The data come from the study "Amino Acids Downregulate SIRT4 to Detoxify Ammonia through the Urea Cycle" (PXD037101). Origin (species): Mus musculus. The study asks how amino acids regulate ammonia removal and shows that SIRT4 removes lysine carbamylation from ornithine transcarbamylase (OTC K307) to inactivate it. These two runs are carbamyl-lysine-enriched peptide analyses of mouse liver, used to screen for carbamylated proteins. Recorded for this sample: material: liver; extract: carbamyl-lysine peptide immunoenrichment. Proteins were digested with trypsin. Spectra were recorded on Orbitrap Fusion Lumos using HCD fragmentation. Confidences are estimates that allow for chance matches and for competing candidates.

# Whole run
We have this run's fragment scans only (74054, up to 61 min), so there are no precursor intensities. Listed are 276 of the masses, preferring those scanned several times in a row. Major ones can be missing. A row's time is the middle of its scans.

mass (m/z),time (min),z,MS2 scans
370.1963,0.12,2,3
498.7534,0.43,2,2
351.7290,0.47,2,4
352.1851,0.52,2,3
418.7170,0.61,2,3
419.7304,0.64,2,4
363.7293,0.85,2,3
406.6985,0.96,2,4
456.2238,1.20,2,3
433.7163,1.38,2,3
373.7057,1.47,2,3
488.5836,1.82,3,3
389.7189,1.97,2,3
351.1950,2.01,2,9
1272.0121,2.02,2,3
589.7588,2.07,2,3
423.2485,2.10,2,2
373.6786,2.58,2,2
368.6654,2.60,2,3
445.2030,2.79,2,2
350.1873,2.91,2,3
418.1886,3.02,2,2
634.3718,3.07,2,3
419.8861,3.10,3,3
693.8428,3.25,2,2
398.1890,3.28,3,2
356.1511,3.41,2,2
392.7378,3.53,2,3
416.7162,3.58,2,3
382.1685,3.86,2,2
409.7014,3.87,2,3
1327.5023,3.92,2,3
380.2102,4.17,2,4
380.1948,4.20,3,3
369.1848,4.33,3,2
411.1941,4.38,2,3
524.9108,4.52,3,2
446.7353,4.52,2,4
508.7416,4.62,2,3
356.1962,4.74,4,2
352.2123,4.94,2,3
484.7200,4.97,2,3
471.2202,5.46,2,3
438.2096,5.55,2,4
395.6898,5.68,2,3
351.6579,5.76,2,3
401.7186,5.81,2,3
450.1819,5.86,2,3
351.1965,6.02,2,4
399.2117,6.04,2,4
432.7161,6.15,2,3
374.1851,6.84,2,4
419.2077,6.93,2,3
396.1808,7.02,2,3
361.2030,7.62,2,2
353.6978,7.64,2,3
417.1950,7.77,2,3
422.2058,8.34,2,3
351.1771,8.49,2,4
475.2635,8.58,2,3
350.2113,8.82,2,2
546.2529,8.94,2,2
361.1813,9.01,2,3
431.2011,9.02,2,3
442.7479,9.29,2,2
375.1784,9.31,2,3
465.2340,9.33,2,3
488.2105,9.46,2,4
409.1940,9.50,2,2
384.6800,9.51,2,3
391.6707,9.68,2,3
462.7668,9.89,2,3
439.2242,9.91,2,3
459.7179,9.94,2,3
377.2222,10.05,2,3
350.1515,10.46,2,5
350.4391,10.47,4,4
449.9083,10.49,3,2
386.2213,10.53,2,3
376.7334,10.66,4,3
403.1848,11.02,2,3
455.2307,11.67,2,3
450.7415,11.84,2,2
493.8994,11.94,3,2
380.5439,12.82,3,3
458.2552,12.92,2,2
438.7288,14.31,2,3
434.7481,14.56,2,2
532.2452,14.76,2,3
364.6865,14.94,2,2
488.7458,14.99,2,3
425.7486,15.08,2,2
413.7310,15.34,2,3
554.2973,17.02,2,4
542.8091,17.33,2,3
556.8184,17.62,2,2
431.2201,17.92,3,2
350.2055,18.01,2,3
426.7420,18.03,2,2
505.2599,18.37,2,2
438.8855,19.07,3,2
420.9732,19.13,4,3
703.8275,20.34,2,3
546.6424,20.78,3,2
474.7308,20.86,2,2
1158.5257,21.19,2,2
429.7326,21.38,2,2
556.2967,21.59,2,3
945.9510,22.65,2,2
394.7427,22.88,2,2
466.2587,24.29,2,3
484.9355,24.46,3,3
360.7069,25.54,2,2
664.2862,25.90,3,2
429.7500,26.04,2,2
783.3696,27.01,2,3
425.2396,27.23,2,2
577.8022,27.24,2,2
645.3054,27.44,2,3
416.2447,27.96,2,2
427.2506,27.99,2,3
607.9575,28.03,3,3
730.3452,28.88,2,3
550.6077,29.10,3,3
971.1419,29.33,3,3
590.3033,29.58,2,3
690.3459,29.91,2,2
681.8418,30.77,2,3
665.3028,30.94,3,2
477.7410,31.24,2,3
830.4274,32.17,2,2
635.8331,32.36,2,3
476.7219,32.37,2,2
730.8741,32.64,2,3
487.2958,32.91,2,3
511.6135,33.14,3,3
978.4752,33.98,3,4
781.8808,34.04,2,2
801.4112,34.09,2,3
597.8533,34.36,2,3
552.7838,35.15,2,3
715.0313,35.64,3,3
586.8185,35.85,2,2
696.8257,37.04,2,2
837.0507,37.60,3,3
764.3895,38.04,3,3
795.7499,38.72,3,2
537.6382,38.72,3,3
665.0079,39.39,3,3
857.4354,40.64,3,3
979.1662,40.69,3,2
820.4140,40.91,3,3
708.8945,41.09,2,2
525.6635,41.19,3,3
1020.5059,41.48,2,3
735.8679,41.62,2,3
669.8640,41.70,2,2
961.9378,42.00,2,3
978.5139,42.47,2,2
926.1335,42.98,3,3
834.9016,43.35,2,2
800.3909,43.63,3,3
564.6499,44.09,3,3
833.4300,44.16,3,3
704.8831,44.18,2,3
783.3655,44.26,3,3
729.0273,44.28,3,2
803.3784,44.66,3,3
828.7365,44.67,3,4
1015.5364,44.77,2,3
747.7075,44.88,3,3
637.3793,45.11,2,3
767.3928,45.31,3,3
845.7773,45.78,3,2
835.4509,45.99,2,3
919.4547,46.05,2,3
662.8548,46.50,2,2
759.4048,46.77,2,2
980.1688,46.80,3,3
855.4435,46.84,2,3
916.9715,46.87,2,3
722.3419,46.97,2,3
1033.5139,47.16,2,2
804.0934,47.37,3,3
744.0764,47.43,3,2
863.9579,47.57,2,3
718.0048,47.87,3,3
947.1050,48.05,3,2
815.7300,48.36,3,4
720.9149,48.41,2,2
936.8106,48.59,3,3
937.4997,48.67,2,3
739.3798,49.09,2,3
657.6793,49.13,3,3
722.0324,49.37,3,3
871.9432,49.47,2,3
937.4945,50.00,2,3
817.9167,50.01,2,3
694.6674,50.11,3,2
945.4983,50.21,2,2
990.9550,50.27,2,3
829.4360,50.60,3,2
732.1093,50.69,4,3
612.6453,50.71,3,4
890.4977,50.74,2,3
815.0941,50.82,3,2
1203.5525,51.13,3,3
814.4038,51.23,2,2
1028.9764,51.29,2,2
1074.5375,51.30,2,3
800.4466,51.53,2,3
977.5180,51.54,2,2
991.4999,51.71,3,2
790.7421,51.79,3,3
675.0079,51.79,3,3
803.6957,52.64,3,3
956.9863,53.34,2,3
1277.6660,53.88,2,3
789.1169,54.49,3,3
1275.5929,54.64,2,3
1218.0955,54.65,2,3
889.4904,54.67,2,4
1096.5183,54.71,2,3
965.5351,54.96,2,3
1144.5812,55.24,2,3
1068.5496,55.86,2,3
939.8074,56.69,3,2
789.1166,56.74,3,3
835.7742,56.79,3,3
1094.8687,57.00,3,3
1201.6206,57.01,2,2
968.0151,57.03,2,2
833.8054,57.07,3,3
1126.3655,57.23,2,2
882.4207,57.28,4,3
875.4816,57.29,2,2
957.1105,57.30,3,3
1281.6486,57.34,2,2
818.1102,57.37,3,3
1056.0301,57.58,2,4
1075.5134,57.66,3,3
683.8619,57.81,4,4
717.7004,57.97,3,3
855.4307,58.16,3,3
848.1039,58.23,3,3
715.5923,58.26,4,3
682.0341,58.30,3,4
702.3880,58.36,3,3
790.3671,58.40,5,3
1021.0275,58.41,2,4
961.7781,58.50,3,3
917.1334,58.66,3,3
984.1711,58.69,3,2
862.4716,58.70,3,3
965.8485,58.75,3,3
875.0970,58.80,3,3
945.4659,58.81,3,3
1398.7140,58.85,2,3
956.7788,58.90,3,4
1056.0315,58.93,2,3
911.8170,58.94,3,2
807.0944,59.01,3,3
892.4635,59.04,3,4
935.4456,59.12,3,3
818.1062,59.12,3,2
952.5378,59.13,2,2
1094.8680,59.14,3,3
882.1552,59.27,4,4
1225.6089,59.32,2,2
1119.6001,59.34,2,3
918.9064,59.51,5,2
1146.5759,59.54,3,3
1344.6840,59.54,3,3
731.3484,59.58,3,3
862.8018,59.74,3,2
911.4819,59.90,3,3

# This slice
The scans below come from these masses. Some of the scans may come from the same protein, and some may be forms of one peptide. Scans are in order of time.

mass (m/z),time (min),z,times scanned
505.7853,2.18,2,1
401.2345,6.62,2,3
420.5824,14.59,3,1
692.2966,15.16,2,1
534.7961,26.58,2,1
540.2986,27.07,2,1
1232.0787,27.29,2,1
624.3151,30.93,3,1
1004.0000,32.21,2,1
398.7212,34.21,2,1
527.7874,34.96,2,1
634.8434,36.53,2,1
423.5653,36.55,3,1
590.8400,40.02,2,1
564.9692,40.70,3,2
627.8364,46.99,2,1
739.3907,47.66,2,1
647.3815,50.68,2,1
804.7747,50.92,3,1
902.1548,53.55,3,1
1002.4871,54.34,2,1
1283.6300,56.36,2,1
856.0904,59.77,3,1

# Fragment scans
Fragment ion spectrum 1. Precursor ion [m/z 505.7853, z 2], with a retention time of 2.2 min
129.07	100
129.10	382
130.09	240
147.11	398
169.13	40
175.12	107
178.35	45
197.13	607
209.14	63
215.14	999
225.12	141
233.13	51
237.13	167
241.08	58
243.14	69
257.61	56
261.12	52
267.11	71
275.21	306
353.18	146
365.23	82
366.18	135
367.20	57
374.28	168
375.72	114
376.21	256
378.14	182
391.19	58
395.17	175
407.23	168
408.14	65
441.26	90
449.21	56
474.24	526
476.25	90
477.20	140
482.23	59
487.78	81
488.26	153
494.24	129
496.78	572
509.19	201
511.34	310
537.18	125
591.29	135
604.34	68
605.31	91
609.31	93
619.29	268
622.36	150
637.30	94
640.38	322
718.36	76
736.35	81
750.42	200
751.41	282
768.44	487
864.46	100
Peptide call: EIQEHVKK (99%)
What each peak is: 215.14 [a2+], 496.78 [prec-H2O++], 768.44 [y6+], 147.11 [y1+], 129.10 [y1-H2O+], 640.38 [y5+], 511.34 [y4+], 275.21 [y2+], 751.41 [y6-NH3+], 619.29 [b5-H2O+], 376.21 [y6-NH3++], 130.09 [y1-NH3+], 750.42 [y6-H2O+], 395.17 [internal-QEH], 374.28 [y3+], 237.13 [internal-HV], 353.18 [b3-H2O+], 225.12 [b2-H2O+], 366.18 [internal-EHV], 375.72 [y6-H2O++], 864.46 [b7+], 637.30 [b5+], 441.26 [y7++], 365.23 [internal-HVK], 736.35 [b6+], 718.36 [b6-H2O+], 267.11 [internal-EH], 243.14 [b2+], 209.14 [internal-HV-CO], 482.23 [b4-H2O+]

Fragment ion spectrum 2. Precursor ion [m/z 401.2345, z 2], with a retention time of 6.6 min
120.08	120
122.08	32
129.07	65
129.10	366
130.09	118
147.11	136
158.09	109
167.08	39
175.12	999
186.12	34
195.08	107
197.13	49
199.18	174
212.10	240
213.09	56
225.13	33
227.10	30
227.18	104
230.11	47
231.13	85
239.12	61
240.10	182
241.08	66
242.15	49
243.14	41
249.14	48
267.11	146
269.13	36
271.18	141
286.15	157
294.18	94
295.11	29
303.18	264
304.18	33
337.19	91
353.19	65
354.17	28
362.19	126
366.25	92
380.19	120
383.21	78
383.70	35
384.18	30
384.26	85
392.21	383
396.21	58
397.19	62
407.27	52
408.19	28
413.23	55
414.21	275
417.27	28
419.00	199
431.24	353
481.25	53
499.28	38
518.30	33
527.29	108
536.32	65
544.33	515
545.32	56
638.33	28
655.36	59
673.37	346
Peptide call: KGVDVQR (85%)
What each peak is: 175.12 [y1+], 673.37 [y6+], 303.18 [y2+], 286.15 [y2-NH3+], 158.09 [y1-NH3+], 337.19 [y6++], 655.36 [y6-H2O+], 499.28 [b5+], 186.12 [b2+]

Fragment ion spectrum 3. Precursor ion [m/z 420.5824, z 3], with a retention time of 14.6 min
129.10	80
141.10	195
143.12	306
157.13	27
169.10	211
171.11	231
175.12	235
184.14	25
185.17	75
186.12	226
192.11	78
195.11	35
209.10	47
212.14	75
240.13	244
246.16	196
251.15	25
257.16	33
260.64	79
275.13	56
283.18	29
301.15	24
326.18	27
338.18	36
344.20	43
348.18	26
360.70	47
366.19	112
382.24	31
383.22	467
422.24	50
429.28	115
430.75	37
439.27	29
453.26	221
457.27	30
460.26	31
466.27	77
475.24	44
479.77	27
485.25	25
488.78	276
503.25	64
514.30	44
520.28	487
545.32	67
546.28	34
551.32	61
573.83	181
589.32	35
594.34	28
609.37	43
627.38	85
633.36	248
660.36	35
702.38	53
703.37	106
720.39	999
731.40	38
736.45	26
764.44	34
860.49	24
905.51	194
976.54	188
Peptide call: LGLAK(cam)SIHHAR (90%)
What each peak is: 720.39 [y6+], 520.28 [y4+], 383.22 [y3+], 143.12 [a2+], 488.78 [y8++], 633.36 [y5+], 175.12 [y1+], 171.11 [b2+], 453.26 [y7++], 246.16 [y2+], 905.51 [y7+], 976.54 [y8+], 573.83 [y10++], 366.19 [y3-NH3+], 627.38 [b6+], 260.64 [y4++], 192.11 [y3++], 545.32 [y9++], 503.25 [y4-NH3+], 275.13 [internal-HH], 702.38 [y6-H2O+], 209.10 [internal-HA], 360.70 [y6++], 475.24 [internal-SIHH], 344.20 [internal-AK(cam)S], 609.37 [b6-H2O+], 430.75 [b8-NH3++], 338.18 [internal-SIH], 257.16 [internal-AK(cam)], 439.27 [b8++], 326.18 [y8+++], 479.77 [y8-H2O++], 251.15 [internal-IH]

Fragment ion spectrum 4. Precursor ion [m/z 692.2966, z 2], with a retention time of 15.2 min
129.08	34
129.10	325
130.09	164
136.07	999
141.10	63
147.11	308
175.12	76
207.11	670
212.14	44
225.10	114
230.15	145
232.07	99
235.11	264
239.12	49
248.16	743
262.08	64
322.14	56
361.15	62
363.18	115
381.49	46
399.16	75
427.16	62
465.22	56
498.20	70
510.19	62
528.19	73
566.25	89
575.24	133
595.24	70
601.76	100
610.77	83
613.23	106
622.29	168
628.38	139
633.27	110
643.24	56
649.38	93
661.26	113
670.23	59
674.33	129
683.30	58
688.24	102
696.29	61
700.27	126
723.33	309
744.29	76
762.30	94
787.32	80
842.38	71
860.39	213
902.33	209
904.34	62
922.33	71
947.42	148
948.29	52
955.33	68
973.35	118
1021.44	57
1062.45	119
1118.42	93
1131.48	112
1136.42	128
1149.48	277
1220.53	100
Peptide call: YASDSHTC(cam)VDTK (99%)
What each peak is: 136.07 [imm(Y)], 248.16 [y2+], 207.11 [a2+], 129.10 [y1-H2O+], 723.33 [y6+], 147.11 [y1+], 1149.48 [y10+], 235.11 [b2+], 860.39 [y7+], 622.29 [y5+], 130.09 [y1-NH3+], 947.42 [y8+], 230.15 [y2-H2O+], 575.24 [y10++], 1136.42 [b10+], 1062.45 [y9+], 363.18 [y3+], 225.10 [internal-SH], 661.26 [b6+], 1131.48 [y10-H2O+], 1220.53 [y11+], 601.76 [y11-H2O++], 762.30 [b7+], 1118.42 [b10-H2O+], 566.25 [y10-H2O++], 610.77 [y11++], 744.29 [b7-H2O+], 922.33 [b8+], 842.38 [y7-H2O+], 262.08 [internal-TC(cam)], 322.14 [b3+], 643.24 [b6-H2O+]

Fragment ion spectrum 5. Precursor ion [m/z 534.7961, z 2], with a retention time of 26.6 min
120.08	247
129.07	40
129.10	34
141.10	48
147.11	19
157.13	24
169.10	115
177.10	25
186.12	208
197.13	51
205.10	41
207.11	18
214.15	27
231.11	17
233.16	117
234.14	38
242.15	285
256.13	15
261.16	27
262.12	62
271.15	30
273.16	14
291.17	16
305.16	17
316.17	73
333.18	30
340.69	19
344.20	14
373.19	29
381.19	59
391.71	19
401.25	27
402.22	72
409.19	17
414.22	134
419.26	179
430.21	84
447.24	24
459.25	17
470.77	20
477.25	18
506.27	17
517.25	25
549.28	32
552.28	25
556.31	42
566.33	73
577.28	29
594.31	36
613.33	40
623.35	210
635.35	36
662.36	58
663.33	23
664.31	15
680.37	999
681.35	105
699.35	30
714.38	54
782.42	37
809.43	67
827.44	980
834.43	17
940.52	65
Peptide call: GAIFGGFK(cam)SK (55%)
What each peak is: 680.37 [y6+], 827.44 [y7+], 242.15 [b3+], 120.08 [imm(F)], 623.35 [y5+], 419.26 [y3+], 414.22 [y7++], 233.16 [internal-IF-CO], 566.33 [y4+], 809.43 [y7-H2O+], 940.52 [y8+], 262.12 [internal-FGG], 662.36 [y6-H2O+], 205.10 [internal-FG], 129.07 [b2+], 234.14 [y2+], 129.10 [y1-H2O+], 401.25 [y3-H2O+], 261.16 [internal-IF], 214.15 [a3+], 177.10 [internal-FG-CO], 447.24 [internal-GGFK(cam)], 470.77 [y8++], 147.11 [y1+], 340.69 [y6++], 477.25 [internal-GFK(cam)S], 409.19 [internal-FGGF], 273.16 [internal-K(cam)S]

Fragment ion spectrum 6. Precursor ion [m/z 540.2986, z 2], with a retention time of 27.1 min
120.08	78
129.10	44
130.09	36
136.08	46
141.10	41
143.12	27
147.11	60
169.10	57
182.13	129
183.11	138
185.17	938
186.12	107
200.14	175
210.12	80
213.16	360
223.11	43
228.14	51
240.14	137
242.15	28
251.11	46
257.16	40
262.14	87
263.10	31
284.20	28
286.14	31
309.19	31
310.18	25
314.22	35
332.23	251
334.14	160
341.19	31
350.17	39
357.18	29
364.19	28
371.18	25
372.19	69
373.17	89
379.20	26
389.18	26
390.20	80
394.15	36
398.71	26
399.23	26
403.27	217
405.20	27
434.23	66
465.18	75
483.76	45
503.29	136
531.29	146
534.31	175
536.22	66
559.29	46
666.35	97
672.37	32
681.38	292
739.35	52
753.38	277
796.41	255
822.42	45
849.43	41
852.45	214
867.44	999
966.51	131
Peptide call: LVADFMAK(cam)K (90%)
What each peak is: 867.44 [y7+], 185.17 [a2+], 213.16 [b2+], 681.38 [y5+], 796.41 [y6+], 332.23 [y2+], 403.27 [y3+], 534.31 [y4+], 334.14 [internal-ADF], 966.51 [y8+], 120.08 [imm(F)], 465.18 [internal-ADFM], 434.23 [y7++], 147.11 [y1+], 483.76 [y8++], 129.10 [y1-H2O+], 849.43 [y7-H2O+], 257.16 [internal-AK(cam)], 130.09 [y1-NH3+], 394.15 [internal-DFM], 314.22 [y2-H2O+], 286.14 [internal-VAD], 263.10 [internal-DF], 341.19 [y5++], 284.20 [b3+], 399.23 [b4+], 398.71 [y6++]

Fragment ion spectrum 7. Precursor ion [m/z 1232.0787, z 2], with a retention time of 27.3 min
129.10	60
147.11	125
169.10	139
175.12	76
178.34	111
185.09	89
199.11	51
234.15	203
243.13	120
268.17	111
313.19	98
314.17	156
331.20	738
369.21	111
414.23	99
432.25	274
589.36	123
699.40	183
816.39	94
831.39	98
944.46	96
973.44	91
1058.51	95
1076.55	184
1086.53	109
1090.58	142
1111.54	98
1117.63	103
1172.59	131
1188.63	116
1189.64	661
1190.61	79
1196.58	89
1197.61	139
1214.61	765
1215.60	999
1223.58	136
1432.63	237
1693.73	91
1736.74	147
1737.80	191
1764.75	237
Peptide call: not identified

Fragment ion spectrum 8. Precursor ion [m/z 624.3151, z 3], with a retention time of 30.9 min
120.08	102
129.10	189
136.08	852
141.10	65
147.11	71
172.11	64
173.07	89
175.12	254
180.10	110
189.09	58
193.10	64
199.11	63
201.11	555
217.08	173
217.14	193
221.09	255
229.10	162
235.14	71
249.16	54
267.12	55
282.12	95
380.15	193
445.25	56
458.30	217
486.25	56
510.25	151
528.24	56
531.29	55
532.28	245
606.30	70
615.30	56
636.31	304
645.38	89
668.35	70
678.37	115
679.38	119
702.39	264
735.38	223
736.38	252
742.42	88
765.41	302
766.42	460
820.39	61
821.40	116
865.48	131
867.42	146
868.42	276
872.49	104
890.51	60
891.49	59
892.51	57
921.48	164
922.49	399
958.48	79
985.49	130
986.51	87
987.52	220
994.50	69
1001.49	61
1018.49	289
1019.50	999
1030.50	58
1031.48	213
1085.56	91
Peptide call: MIGHTHSSFGLGLSVNGR via the M+1 peak (90%)
What each peak is: 702.39 [y7+], 175.12 [y1+], 532.28 [y5+], 217.14 [a2+], 872.49 [y9+], 120.08 [imm(F)], 645.38 [y6+], 528.24 [b10++], 445.25 [y4+]

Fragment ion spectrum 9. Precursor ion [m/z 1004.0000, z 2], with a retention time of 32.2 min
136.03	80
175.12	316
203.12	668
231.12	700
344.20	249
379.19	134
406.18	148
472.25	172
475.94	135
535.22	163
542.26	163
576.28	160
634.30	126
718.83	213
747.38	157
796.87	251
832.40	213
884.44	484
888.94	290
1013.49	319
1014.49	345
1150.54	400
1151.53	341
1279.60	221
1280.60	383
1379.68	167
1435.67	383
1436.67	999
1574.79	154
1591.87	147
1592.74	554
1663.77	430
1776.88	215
Peptide call: MVLAGVGVEHEHLVEC(cam)AR via the M+1 peak (99%)
What each peak is: 1436.67 [y12+ 13C], 231.12 [b2+], 203.12 [a2+], 884.44 [y7+], 1150.54 [y9+], 1280.60 [y10+ 13C], 1435.67 [y12+], 1014.49 [y8+ 13C], 1013.49 [y8+], 175.12 [y1+], 344.20 [b3+], 1279.60 [y10+], 472.25 [b5+], 535.22 [y4+], 747.38 [y6+], 406.18 [y3+], 634.30 [y5+]

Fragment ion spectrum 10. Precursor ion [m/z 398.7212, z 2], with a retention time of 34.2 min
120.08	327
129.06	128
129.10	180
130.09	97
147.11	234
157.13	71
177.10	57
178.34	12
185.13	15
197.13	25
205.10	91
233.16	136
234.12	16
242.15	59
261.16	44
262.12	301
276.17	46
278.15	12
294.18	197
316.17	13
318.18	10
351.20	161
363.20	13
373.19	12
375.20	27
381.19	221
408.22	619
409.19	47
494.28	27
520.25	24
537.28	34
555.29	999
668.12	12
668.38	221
Peptide call: GAIFGGFK (99%)
What each peak is: 555.29 [y5+], 408.22 [y4+], 120.08 [imm(F)], 262.12 [internal-FGG], 147.11 [y1+], 668.38 [y6+], 294.18 [y2+], 129.10 [y1-H2O+], 351.20 [y3+], 233.16 [internal-IF-CO], 129.06 [b2+], 130.09 [y1-NH3+], 205.10 [internal-FG], 157.13 [internal-AI-CO], 242.15 [b3+], 177.10 [internal-FG-CO], 409.19 [internal-FGGF], 276.17 [y2-H2O+], 261.16 [internal-IF], 375.20 [internal-IFGG], 185.13 [internal-AI], 278.15 [y5++], 318.18 [internal-IFG]

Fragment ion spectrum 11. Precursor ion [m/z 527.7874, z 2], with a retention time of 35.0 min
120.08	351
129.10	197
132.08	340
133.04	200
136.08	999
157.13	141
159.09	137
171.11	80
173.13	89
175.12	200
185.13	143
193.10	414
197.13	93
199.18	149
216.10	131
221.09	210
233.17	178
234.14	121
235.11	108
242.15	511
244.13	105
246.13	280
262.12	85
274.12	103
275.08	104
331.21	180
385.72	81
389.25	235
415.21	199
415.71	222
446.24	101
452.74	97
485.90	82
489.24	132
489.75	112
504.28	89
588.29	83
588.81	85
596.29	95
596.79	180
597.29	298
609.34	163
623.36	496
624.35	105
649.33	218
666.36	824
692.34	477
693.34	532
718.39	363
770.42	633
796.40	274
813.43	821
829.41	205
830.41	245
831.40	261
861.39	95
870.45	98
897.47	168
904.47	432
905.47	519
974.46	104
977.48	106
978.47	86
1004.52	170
Peptide call: not identified

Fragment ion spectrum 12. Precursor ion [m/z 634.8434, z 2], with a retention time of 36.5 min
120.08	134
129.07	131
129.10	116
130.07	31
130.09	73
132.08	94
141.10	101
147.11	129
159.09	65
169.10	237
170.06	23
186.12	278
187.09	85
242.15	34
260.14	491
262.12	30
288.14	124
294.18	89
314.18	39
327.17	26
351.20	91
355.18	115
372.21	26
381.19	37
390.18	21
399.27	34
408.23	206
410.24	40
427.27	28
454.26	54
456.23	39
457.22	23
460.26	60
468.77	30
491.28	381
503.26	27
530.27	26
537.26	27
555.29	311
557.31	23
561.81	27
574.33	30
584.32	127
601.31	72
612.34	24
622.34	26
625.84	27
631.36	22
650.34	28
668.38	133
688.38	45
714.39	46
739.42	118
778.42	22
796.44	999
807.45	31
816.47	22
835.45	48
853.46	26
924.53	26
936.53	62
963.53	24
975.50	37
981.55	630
Relative to scan 10, the neutral mass is about 472.24 Da heavier. Shared peaks include that scan's y1+, y2+, y3+, y4+, y5+ and y6+. Moved by the same mass: that scan's b2+ to 601.31 (b5+ here), b3+ to 714.39 (b6+ here).
Peptide call: TWK(cam)GAIFGGFK (75%)
What each peak is: 796.44 [y8+], 981.55 [y9+], 260.14 [a2+], 491.28 [y9++], 555.29 [y5+], 408.23 [y4+], 120.08 [imm(F)], 668.38 [y6+], 129.07 [internal-GA], 147.11 [y1+], 584.32 [y10++], 288.14 [b2+], 739.42 [y7+], 129.10 [y1-H2O+], 351.20 [y3+], 294.18 [y2+], 130.09 [y1-NH3+], 601.31 [b5+], 159.09 [imm(W)], 714.39 [b6+], 456.23 [b3-NH3+], 314.18 [internal-K(cam)GA], 975.50 [b9+], 242.15 [internal-GAI], 262.12 [internal-FGG], 427.27 [internal-K(cam)GAI], 625.84 [prec-H2O++], 372.21 [internal-WK(cam)], 530.27 [b4+]

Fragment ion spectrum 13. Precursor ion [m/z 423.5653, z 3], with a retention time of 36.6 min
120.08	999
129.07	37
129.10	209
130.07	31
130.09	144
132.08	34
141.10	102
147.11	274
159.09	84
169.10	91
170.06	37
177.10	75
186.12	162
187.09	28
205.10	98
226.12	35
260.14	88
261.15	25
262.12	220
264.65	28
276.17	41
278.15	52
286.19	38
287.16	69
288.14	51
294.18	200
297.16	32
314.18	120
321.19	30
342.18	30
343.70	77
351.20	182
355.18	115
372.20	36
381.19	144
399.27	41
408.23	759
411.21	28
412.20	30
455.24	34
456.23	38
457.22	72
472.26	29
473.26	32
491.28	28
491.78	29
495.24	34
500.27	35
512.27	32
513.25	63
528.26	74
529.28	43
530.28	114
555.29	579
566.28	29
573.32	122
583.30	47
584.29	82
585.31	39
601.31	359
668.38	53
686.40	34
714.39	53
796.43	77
Relative to scan 10, this peptide measures about 472.25 Da heavier. The peaks in common include scan 10's y1+, y2+, y3+, y4+, y5+, y5++ and y6+. Shifted by that mass: scan 10's b2+ to 601.31 (b5+ here), b3+ to 714.39 (b6+ here).
Peptide call: TWK(cam)GAIFGGFK (85%)
What each peak is: 120.08 [imm(F)], 408.23 [y4+], 555.29 [y5+], 601.31 [b5+], 147.11 [y1+], 262.12 [internal-FGG], 129.10 [y1-H2O+], 294.18 [y2+], 351.20 [y3+], 130.09 [y1-NH3+], 573.32 [a5+], 314.18 [internal-K(cam)GA], 530.28 [b4+], 205.10 [internal-FG], 260.14 [a2+], 159.09 [imm(W)], 584.29 [b5-NH3+], 796.43 [y8+], 177.10 [internal-FG-CO], 513.25 [b4-NH3+], 714.39 [b6+], 668.38 [y6+], 278.15 [y5++], 288.14 [b2+], 583.30 [b5-H2O+], 276.17 [y2-H2O+], 456.23 [b3-NH3+], 129.07 [internal-GA], 372.20 [internal-WK(cam)], 500.27 [internal-WK(cam)GA], 455.24 [b3-H2O+], 686.40 [a6+], 473.26 [b3+], 512.27 [b4-H2O+], 491.78 [y9++ 13C], 491.28 [y9++]

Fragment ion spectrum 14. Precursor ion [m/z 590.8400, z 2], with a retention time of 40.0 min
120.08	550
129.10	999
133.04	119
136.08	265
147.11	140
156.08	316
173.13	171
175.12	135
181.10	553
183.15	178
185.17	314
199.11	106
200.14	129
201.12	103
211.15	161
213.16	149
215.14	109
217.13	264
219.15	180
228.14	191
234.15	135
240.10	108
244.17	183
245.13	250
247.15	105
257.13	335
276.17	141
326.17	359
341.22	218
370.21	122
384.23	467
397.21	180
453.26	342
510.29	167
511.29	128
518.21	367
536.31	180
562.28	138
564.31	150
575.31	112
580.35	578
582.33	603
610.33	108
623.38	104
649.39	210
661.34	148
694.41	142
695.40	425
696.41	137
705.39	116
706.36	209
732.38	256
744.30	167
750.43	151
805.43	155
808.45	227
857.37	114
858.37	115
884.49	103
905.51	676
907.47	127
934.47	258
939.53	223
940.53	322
Peptide call: KFPLDPLITH (99%)
What each peak is: 905.51 [y8+], 582.33 [prec-NH3++], 580.35 [y5+], 120.08 [imm(F)], 326.17 [internal-PLD], 453.26 [y8++], 257.13 [y2+], 156.08 [y1+], 808.45 [y7+], 649.39 [internal-PLDPLI], 536.31 [internal-PLDPL], 276.17 [b2+], 370.21 [y3+]

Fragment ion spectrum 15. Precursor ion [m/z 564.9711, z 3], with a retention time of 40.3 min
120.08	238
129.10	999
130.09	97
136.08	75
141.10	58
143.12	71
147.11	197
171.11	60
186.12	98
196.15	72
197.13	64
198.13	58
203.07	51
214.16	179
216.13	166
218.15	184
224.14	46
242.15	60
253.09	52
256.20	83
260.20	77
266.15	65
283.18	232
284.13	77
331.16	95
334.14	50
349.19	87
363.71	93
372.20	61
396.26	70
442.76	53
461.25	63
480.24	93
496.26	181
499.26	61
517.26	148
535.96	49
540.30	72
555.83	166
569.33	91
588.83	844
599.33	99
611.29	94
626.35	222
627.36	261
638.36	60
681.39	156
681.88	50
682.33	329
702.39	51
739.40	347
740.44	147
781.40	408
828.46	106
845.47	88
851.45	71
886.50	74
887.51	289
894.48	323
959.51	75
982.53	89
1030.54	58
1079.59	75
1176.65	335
Peptide call: SKDSVPK(cam)LVADFMAK (90%)
What each peak is: 129.10 [y1-H2O+], 588.83 [y10++], 781.40 [y7+], 739.40 [y13++], 1176.65 [y10+], 682.33 [y6+], 894.48 [y8+], 120.08 [imm(F)], 283.18 [internal-PK(cam)], 147.11 [y1+], 218.15 [y2+], 496.26 [y4+], 216.13 [b2+], 681.39 [internal-PK(cam)LVAD], 517.26 [b5+], 599.33 [b11++], 130.09 [y1-NH3+], 331.16 [b3+], 611.29 [y5+], 349.19 [y3+], 1079.59 [y9+], 540.30 [y9++], 143.12 [internal-VA-CO], 396.26 [internal-PK(cam)L], 197.13 [internal-VP], 499.26 [b5-H2O+], 638.36 [y11++], 171.11 [internal-VA], 198.13 [b2-H2O+], 203.07 [internal-DS], 681.88 [y12++], 535.96 [y14+++]

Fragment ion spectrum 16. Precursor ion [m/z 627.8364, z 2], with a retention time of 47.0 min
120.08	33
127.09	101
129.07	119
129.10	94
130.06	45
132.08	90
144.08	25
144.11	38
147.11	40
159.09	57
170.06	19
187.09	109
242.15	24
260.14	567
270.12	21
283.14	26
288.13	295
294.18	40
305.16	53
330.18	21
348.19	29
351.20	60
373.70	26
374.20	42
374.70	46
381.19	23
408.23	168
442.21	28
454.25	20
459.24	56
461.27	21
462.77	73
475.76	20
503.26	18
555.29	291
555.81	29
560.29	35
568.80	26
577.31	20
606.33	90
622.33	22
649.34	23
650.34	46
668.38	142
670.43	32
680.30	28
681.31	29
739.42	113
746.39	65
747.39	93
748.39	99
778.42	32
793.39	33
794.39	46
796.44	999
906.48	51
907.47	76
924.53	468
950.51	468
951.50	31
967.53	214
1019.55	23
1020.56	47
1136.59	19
Against scan 13, this peptide measures about 14.02 Da lighter. Shared peaks include that scan's b2+, y1+, y2+, y3+, y4+, y5+, y6+ and y8+. Shifted by that mass: that scan's b3+ to 459.24.
Peptide call: TWK(carb)GAIFGGFK (90%)
What each peak is: 796.44 [y8+], 260.14 [a2+], 950.51 [y9-NH3+], 288.13 [b2+], 555.29 [y5+], 967.53 [y9+], 408.23 [y4+], 668.38 [y6+], 129.07 [internal-GA], 739.42 [y7+], 129.10 [y1-H2O+], 351.20 [y3+], 159.09 [imm(W)], 459.24 [b3+], 147.11 [y1+], 294.18 [y2+], 120.08 [imm(F)], 442.21 [b3-NH3+], 568.80 [y10-NH3++], 270.12 [b2-H2O+], 475.76 [y9-NH3++], 577.31 [y10++], 1136.59 [y10-NH3+]

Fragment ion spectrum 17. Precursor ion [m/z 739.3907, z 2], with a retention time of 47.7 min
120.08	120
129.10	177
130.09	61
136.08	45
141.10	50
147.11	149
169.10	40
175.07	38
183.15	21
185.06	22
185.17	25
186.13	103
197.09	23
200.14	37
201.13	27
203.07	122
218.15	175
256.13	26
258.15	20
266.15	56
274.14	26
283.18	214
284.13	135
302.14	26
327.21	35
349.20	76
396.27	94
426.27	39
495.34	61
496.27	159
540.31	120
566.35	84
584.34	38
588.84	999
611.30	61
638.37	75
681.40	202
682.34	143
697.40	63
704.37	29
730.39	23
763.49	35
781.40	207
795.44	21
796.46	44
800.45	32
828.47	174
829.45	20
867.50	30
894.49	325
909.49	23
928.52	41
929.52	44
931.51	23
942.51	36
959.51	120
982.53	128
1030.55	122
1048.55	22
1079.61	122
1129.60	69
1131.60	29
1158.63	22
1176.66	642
Compared with scan 15, the neutral mass is about 215.12 Da lighter. Recurring here: that scan's y5+, y7+, y8+, y9+, y9++, y10+, y10++ and y11++. Shifted by that mass: that scan's b5+ to 302.14 (b3+ here).
Peptide call: DSVPK(cam)LVADFMAK (90%)
What each peak is: 588.84 [y10++], 1176.66 [y10+], 894.49 [y8+], 283.18 [internal-PK(cam)], 781.40 [y7+], 681.40 [internal-PK(cam)LVAD], 129.10 [y1-H2O+], 218.15 [y2+], 496.27 [y4+], 147.11 [y1+], 284.13 [b3-H2O+], 982.53 [b9+], 203.07 [b2+], 1079.61 [y9+], 120.08 [imm(F)], 540.31 [y9++], 396.27 [internal-PK(cam)L], 349.20 [y3+], 638.37 [y11++], 1129.60 [b10+], 697.40 [b6+], 611.30 [y5+], 495.34 [internal-VPK(cam)L], 130.09 [y1-NH3+], 796.46 [b7+], 175.07 [a2+], 200.14 [y2-H2O+], 867.50 [b8+], 201.13 [y2-NH3+], 274.14 [a3+], 302.14 [b3+], 730.39 [prec-H2O++], 185.06 [b2-H2O+]

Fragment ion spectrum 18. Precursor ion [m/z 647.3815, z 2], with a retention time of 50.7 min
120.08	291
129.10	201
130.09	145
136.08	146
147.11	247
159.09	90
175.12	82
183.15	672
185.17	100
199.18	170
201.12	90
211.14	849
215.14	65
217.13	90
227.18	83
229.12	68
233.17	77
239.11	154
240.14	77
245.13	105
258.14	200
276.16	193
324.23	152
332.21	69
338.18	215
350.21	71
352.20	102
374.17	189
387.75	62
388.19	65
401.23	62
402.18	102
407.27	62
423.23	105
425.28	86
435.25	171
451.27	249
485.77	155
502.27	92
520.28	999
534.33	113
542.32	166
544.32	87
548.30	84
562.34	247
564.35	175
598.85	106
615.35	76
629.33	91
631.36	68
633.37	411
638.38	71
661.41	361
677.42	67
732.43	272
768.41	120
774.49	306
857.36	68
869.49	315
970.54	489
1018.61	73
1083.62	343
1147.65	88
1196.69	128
Peptide call: PLITHVLPFEK (99%)
What each peak is: 520.28 [y4+], 211.14 [b2+], 183.15 [a2+], 970.54 [y8+], 633.37 [y5+], 661.41 [b6+], 1083.62 [y9+], 869.49 [y7+], 774.49 [b7+], 120.08 [imm(F)], 732.43 [y6+], 451.27 [internal-ITHV], 147.11 [y1+], 562.34 [b5+], 338.18 [internal-THV], 129.10 [y1-H2O+], 258.14 [y2-H2O+], 276.16 [y2+], 374.17 [internal-PFE], 435.25 [y7++], 199.18 [internal-LI-CO], 542.32 [y9++], 485.77 [y8++], 239.11 [internal-TH], 324.23 [b3+], 130.09 [y1-NH3+], 1196.69 [y10+], 598.85 [y10++], 423.23 [y3+], 245.13 [internal-PF], 352.20 [internal-ITH], 502.27 [y4-H2O+], 217.13 [internal-PF-CO], 1147.65 [b10+], 544.32 [b5-H2O+], 425.28 [b4+], 227.18 [internal-LI], 615.35 [y5-H2O+], 1018.61 [b9+], 638.38 [prec-H2O++], 215.14 [internal-IT], 407.27 [b4-H2O+], 387.75 [b7++]

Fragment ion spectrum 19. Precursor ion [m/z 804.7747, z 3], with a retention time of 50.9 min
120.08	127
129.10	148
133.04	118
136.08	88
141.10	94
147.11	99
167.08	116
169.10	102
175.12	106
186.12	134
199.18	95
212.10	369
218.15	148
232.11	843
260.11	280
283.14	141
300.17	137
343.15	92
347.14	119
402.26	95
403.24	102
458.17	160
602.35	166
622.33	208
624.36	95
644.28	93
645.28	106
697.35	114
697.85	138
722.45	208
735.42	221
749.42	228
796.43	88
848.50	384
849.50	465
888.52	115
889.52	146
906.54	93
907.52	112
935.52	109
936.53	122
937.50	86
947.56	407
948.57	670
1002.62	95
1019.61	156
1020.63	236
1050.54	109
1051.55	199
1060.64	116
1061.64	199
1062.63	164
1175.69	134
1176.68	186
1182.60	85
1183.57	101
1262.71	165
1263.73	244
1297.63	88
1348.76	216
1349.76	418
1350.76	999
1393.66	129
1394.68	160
Peptide call: unassigned

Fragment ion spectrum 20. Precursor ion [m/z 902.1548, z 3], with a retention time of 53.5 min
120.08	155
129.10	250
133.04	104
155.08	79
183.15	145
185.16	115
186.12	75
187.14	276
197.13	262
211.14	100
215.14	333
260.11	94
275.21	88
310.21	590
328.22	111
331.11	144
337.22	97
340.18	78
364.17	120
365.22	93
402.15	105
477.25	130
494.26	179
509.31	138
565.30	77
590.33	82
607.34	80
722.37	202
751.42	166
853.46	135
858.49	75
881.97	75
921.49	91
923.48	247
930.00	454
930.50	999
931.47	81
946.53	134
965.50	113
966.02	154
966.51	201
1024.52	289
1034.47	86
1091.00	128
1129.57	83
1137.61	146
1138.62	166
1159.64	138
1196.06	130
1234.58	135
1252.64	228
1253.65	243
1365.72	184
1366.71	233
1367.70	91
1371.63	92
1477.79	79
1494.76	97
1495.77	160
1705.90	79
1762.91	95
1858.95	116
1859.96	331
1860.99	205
Peptide call: VAK(cam)VTPGSTC(cam)AVFGLGGVGLSVIIGC(cam)K (35%)
What each peak is: 129.10 [y1-H2O+], 120.08 [imm(F)], 1159.64 [y12+], 946.53 [y9+], 477.25 [y4+], 364.17 [y3+], 133.04 [imm(C(cam))], 1129.57 [b11+], 590.33 [y5+], 565.30 [b11++]

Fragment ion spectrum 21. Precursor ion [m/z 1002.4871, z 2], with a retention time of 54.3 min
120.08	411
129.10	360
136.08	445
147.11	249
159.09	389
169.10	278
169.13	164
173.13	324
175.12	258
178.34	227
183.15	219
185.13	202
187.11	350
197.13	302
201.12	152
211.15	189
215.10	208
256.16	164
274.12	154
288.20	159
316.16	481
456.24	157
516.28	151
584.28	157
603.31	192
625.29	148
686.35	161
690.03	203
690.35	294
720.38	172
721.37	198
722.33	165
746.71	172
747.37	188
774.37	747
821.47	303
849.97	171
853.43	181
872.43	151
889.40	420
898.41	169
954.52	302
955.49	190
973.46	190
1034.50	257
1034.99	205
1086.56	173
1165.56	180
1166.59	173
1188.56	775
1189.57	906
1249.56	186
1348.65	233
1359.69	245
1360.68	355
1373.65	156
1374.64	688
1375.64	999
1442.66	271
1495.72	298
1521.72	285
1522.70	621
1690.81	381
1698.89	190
Peptide call: LSNPAFWWIDGNGEELR (99%)
What each peak is: 1375.64 [y11+ 13C], 1189.57 [y10+ 13C], 1188.56 [y10+], 774.37 [y7+], 1374.64 [y11+], 889.40 [y8+], 120.08 [imm(F)], 159.09 [imm(W)], 173.13 [a2+], 1521.72 [y12+], 175.12 [y1+], 603.31 [y5+], 288.20 [y2+], 201.12 [b2+]

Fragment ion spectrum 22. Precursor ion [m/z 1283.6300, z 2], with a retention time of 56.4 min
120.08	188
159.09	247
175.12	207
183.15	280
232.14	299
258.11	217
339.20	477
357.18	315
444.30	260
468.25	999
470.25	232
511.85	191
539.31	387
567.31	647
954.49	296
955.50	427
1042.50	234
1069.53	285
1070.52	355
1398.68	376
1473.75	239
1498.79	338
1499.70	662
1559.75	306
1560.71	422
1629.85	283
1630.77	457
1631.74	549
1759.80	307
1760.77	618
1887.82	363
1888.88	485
Peptide call: PIQEVLQEMTDGGVDFSFEVIGR (90%)
What each peak is: 468.25 [b4+], 567.31 [b5+], 339.20 [b3+], 539.31 [a5+], 1398.68 [b13+], 357.18 [internal-QEV], 1759.80 [b16+], 232.14 [y2+], 954.49 [y8+], 1069.53 [y9+], 183.15 [a2+], 444.30 [y4+], 175.12 [y1+], 120.08 [imm(F)]

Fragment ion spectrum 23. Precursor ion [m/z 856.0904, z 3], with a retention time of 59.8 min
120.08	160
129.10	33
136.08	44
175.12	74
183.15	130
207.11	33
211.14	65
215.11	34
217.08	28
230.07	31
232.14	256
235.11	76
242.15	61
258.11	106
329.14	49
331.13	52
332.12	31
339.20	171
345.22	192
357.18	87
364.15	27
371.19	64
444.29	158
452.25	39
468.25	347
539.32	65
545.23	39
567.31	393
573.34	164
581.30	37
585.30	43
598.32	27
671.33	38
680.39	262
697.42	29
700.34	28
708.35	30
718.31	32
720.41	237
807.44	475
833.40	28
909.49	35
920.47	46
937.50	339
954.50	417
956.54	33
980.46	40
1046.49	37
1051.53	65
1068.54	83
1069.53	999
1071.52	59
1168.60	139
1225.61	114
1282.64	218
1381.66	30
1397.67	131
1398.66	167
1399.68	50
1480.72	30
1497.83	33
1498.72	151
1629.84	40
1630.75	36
Same neutral mass as scan 22, in a different charge state, but 3 min later. The peaks in common include that scan's b4+, b5+, b13+, y1+, y2+, y4+, y8+ and y9+.
Peptide call: PIQEVLQEMTDGGVDFSFEVIGR (99%)
What each peak is: 1069.53 [y9+], 807.44 [y7+], 954.50 [y8+], 567.31 [b5+], 468.25 [b4+], 937.50 [b8+], 680.39 [b6+], 232.14 [y2+], 720.41 [y6+], 1282.64 [y12+], 345.22 [y3+], 339.20 [b3+], 1398.66 [b13+], 573.34 [y5+], 120.08 [imm(F)], 444.29 [y4+], 1498.72 [y14+], 1168.60 [y10+], 1397.67 [y13+], 183.15 [a2+], 1225.61 [y11+], 258.11 [internal-QE], 357.18 [internal-QEV], 1068.54 [b9+], 235.11 [internal-FS], 175.12 [y1+], 211.14 [b2+], 539.32 [a5+], 371.19 [internal-IQE], 242.15 [internal-IQ], 331.13 [internal-TDGG], 920.47 [b8-NH3+], 207.11 [internal-FS-CO], 230.07 [internal-DGG], 217.08 [internal-TD], 364.15 [internal-SFE]

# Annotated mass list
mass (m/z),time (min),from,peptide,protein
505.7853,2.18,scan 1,EIQEHVKK,Acsm3
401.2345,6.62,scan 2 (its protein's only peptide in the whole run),KGVDVQR,Nbas (rests on one peptide)
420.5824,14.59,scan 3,LGLAK(cam)SIHHAR,Rps9
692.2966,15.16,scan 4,YASDSHTC(cam)VDTK,Acsm3
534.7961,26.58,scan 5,GAIFGGFK(cam)SK (uncertain),"Adh1, if the peptide is right"
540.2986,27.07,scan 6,LVADFMAK(cam)K,Adh1
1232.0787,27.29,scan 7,not assigned,-
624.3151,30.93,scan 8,MIGHTHSSFGLGLSVNGR via the M+1 peak,Acsm3
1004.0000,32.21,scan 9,MVLAGVGVEHEHLVEC(cam)AR via the M+1 peak,Pmpca
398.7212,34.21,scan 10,GAIFGGFK,Adh1
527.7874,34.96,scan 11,not assigned,-
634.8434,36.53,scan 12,TWK(cam)GAIFGGFK (uncertain),"Adh1, if the peptide is right"
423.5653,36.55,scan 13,TWK(cam)GAIFGGFK,Adh1
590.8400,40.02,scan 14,KFPLDPLITH,Adh1
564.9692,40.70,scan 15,SKDSVPK(cam)LVADFMAK,Adh1
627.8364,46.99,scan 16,TWK(carb)GAIFGGFK,Adh1
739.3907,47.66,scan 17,DSVPK(cam)LVADFMAK,Adh1
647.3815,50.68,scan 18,PLITHVLPFEK,Adh1
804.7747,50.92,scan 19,not assigned,-
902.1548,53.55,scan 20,VAK(cam)VTPGSTC(cam)AVFGLGGVGLSVIIGC(cam)K (only a guess),"Adh1, if the peptide is right"
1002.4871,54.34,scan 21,LSNPAFWWIDGNGEELR,Acsm3
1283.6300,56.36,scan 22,PIQEVLQEMTDGGVDFSFEVIGR,Adh1
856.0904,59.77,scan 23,PIQEVLQEMTDGGVDFSFEVIGR,Adh1

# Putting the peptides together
- Scans 1, 4, 8 and 21: 4 peptides of Acyl-coenzyme A synthetase ACSM3, mitochondrial (Acsm3, Q3UNX5). These scans cover residues 72-88, 208-219, 238-255 and 535-542 of its 580 residues.
- Scans 6, 10, 13, 14, 15, 16, 17, 18, 22 and 23: 8 peptides of Alcohol dehydrogenase 1 (Adh1, P00329). These scans cover residues 250-272 and 314-355 of its 375 residues. Scans 5, 12 and 20 may belong here too.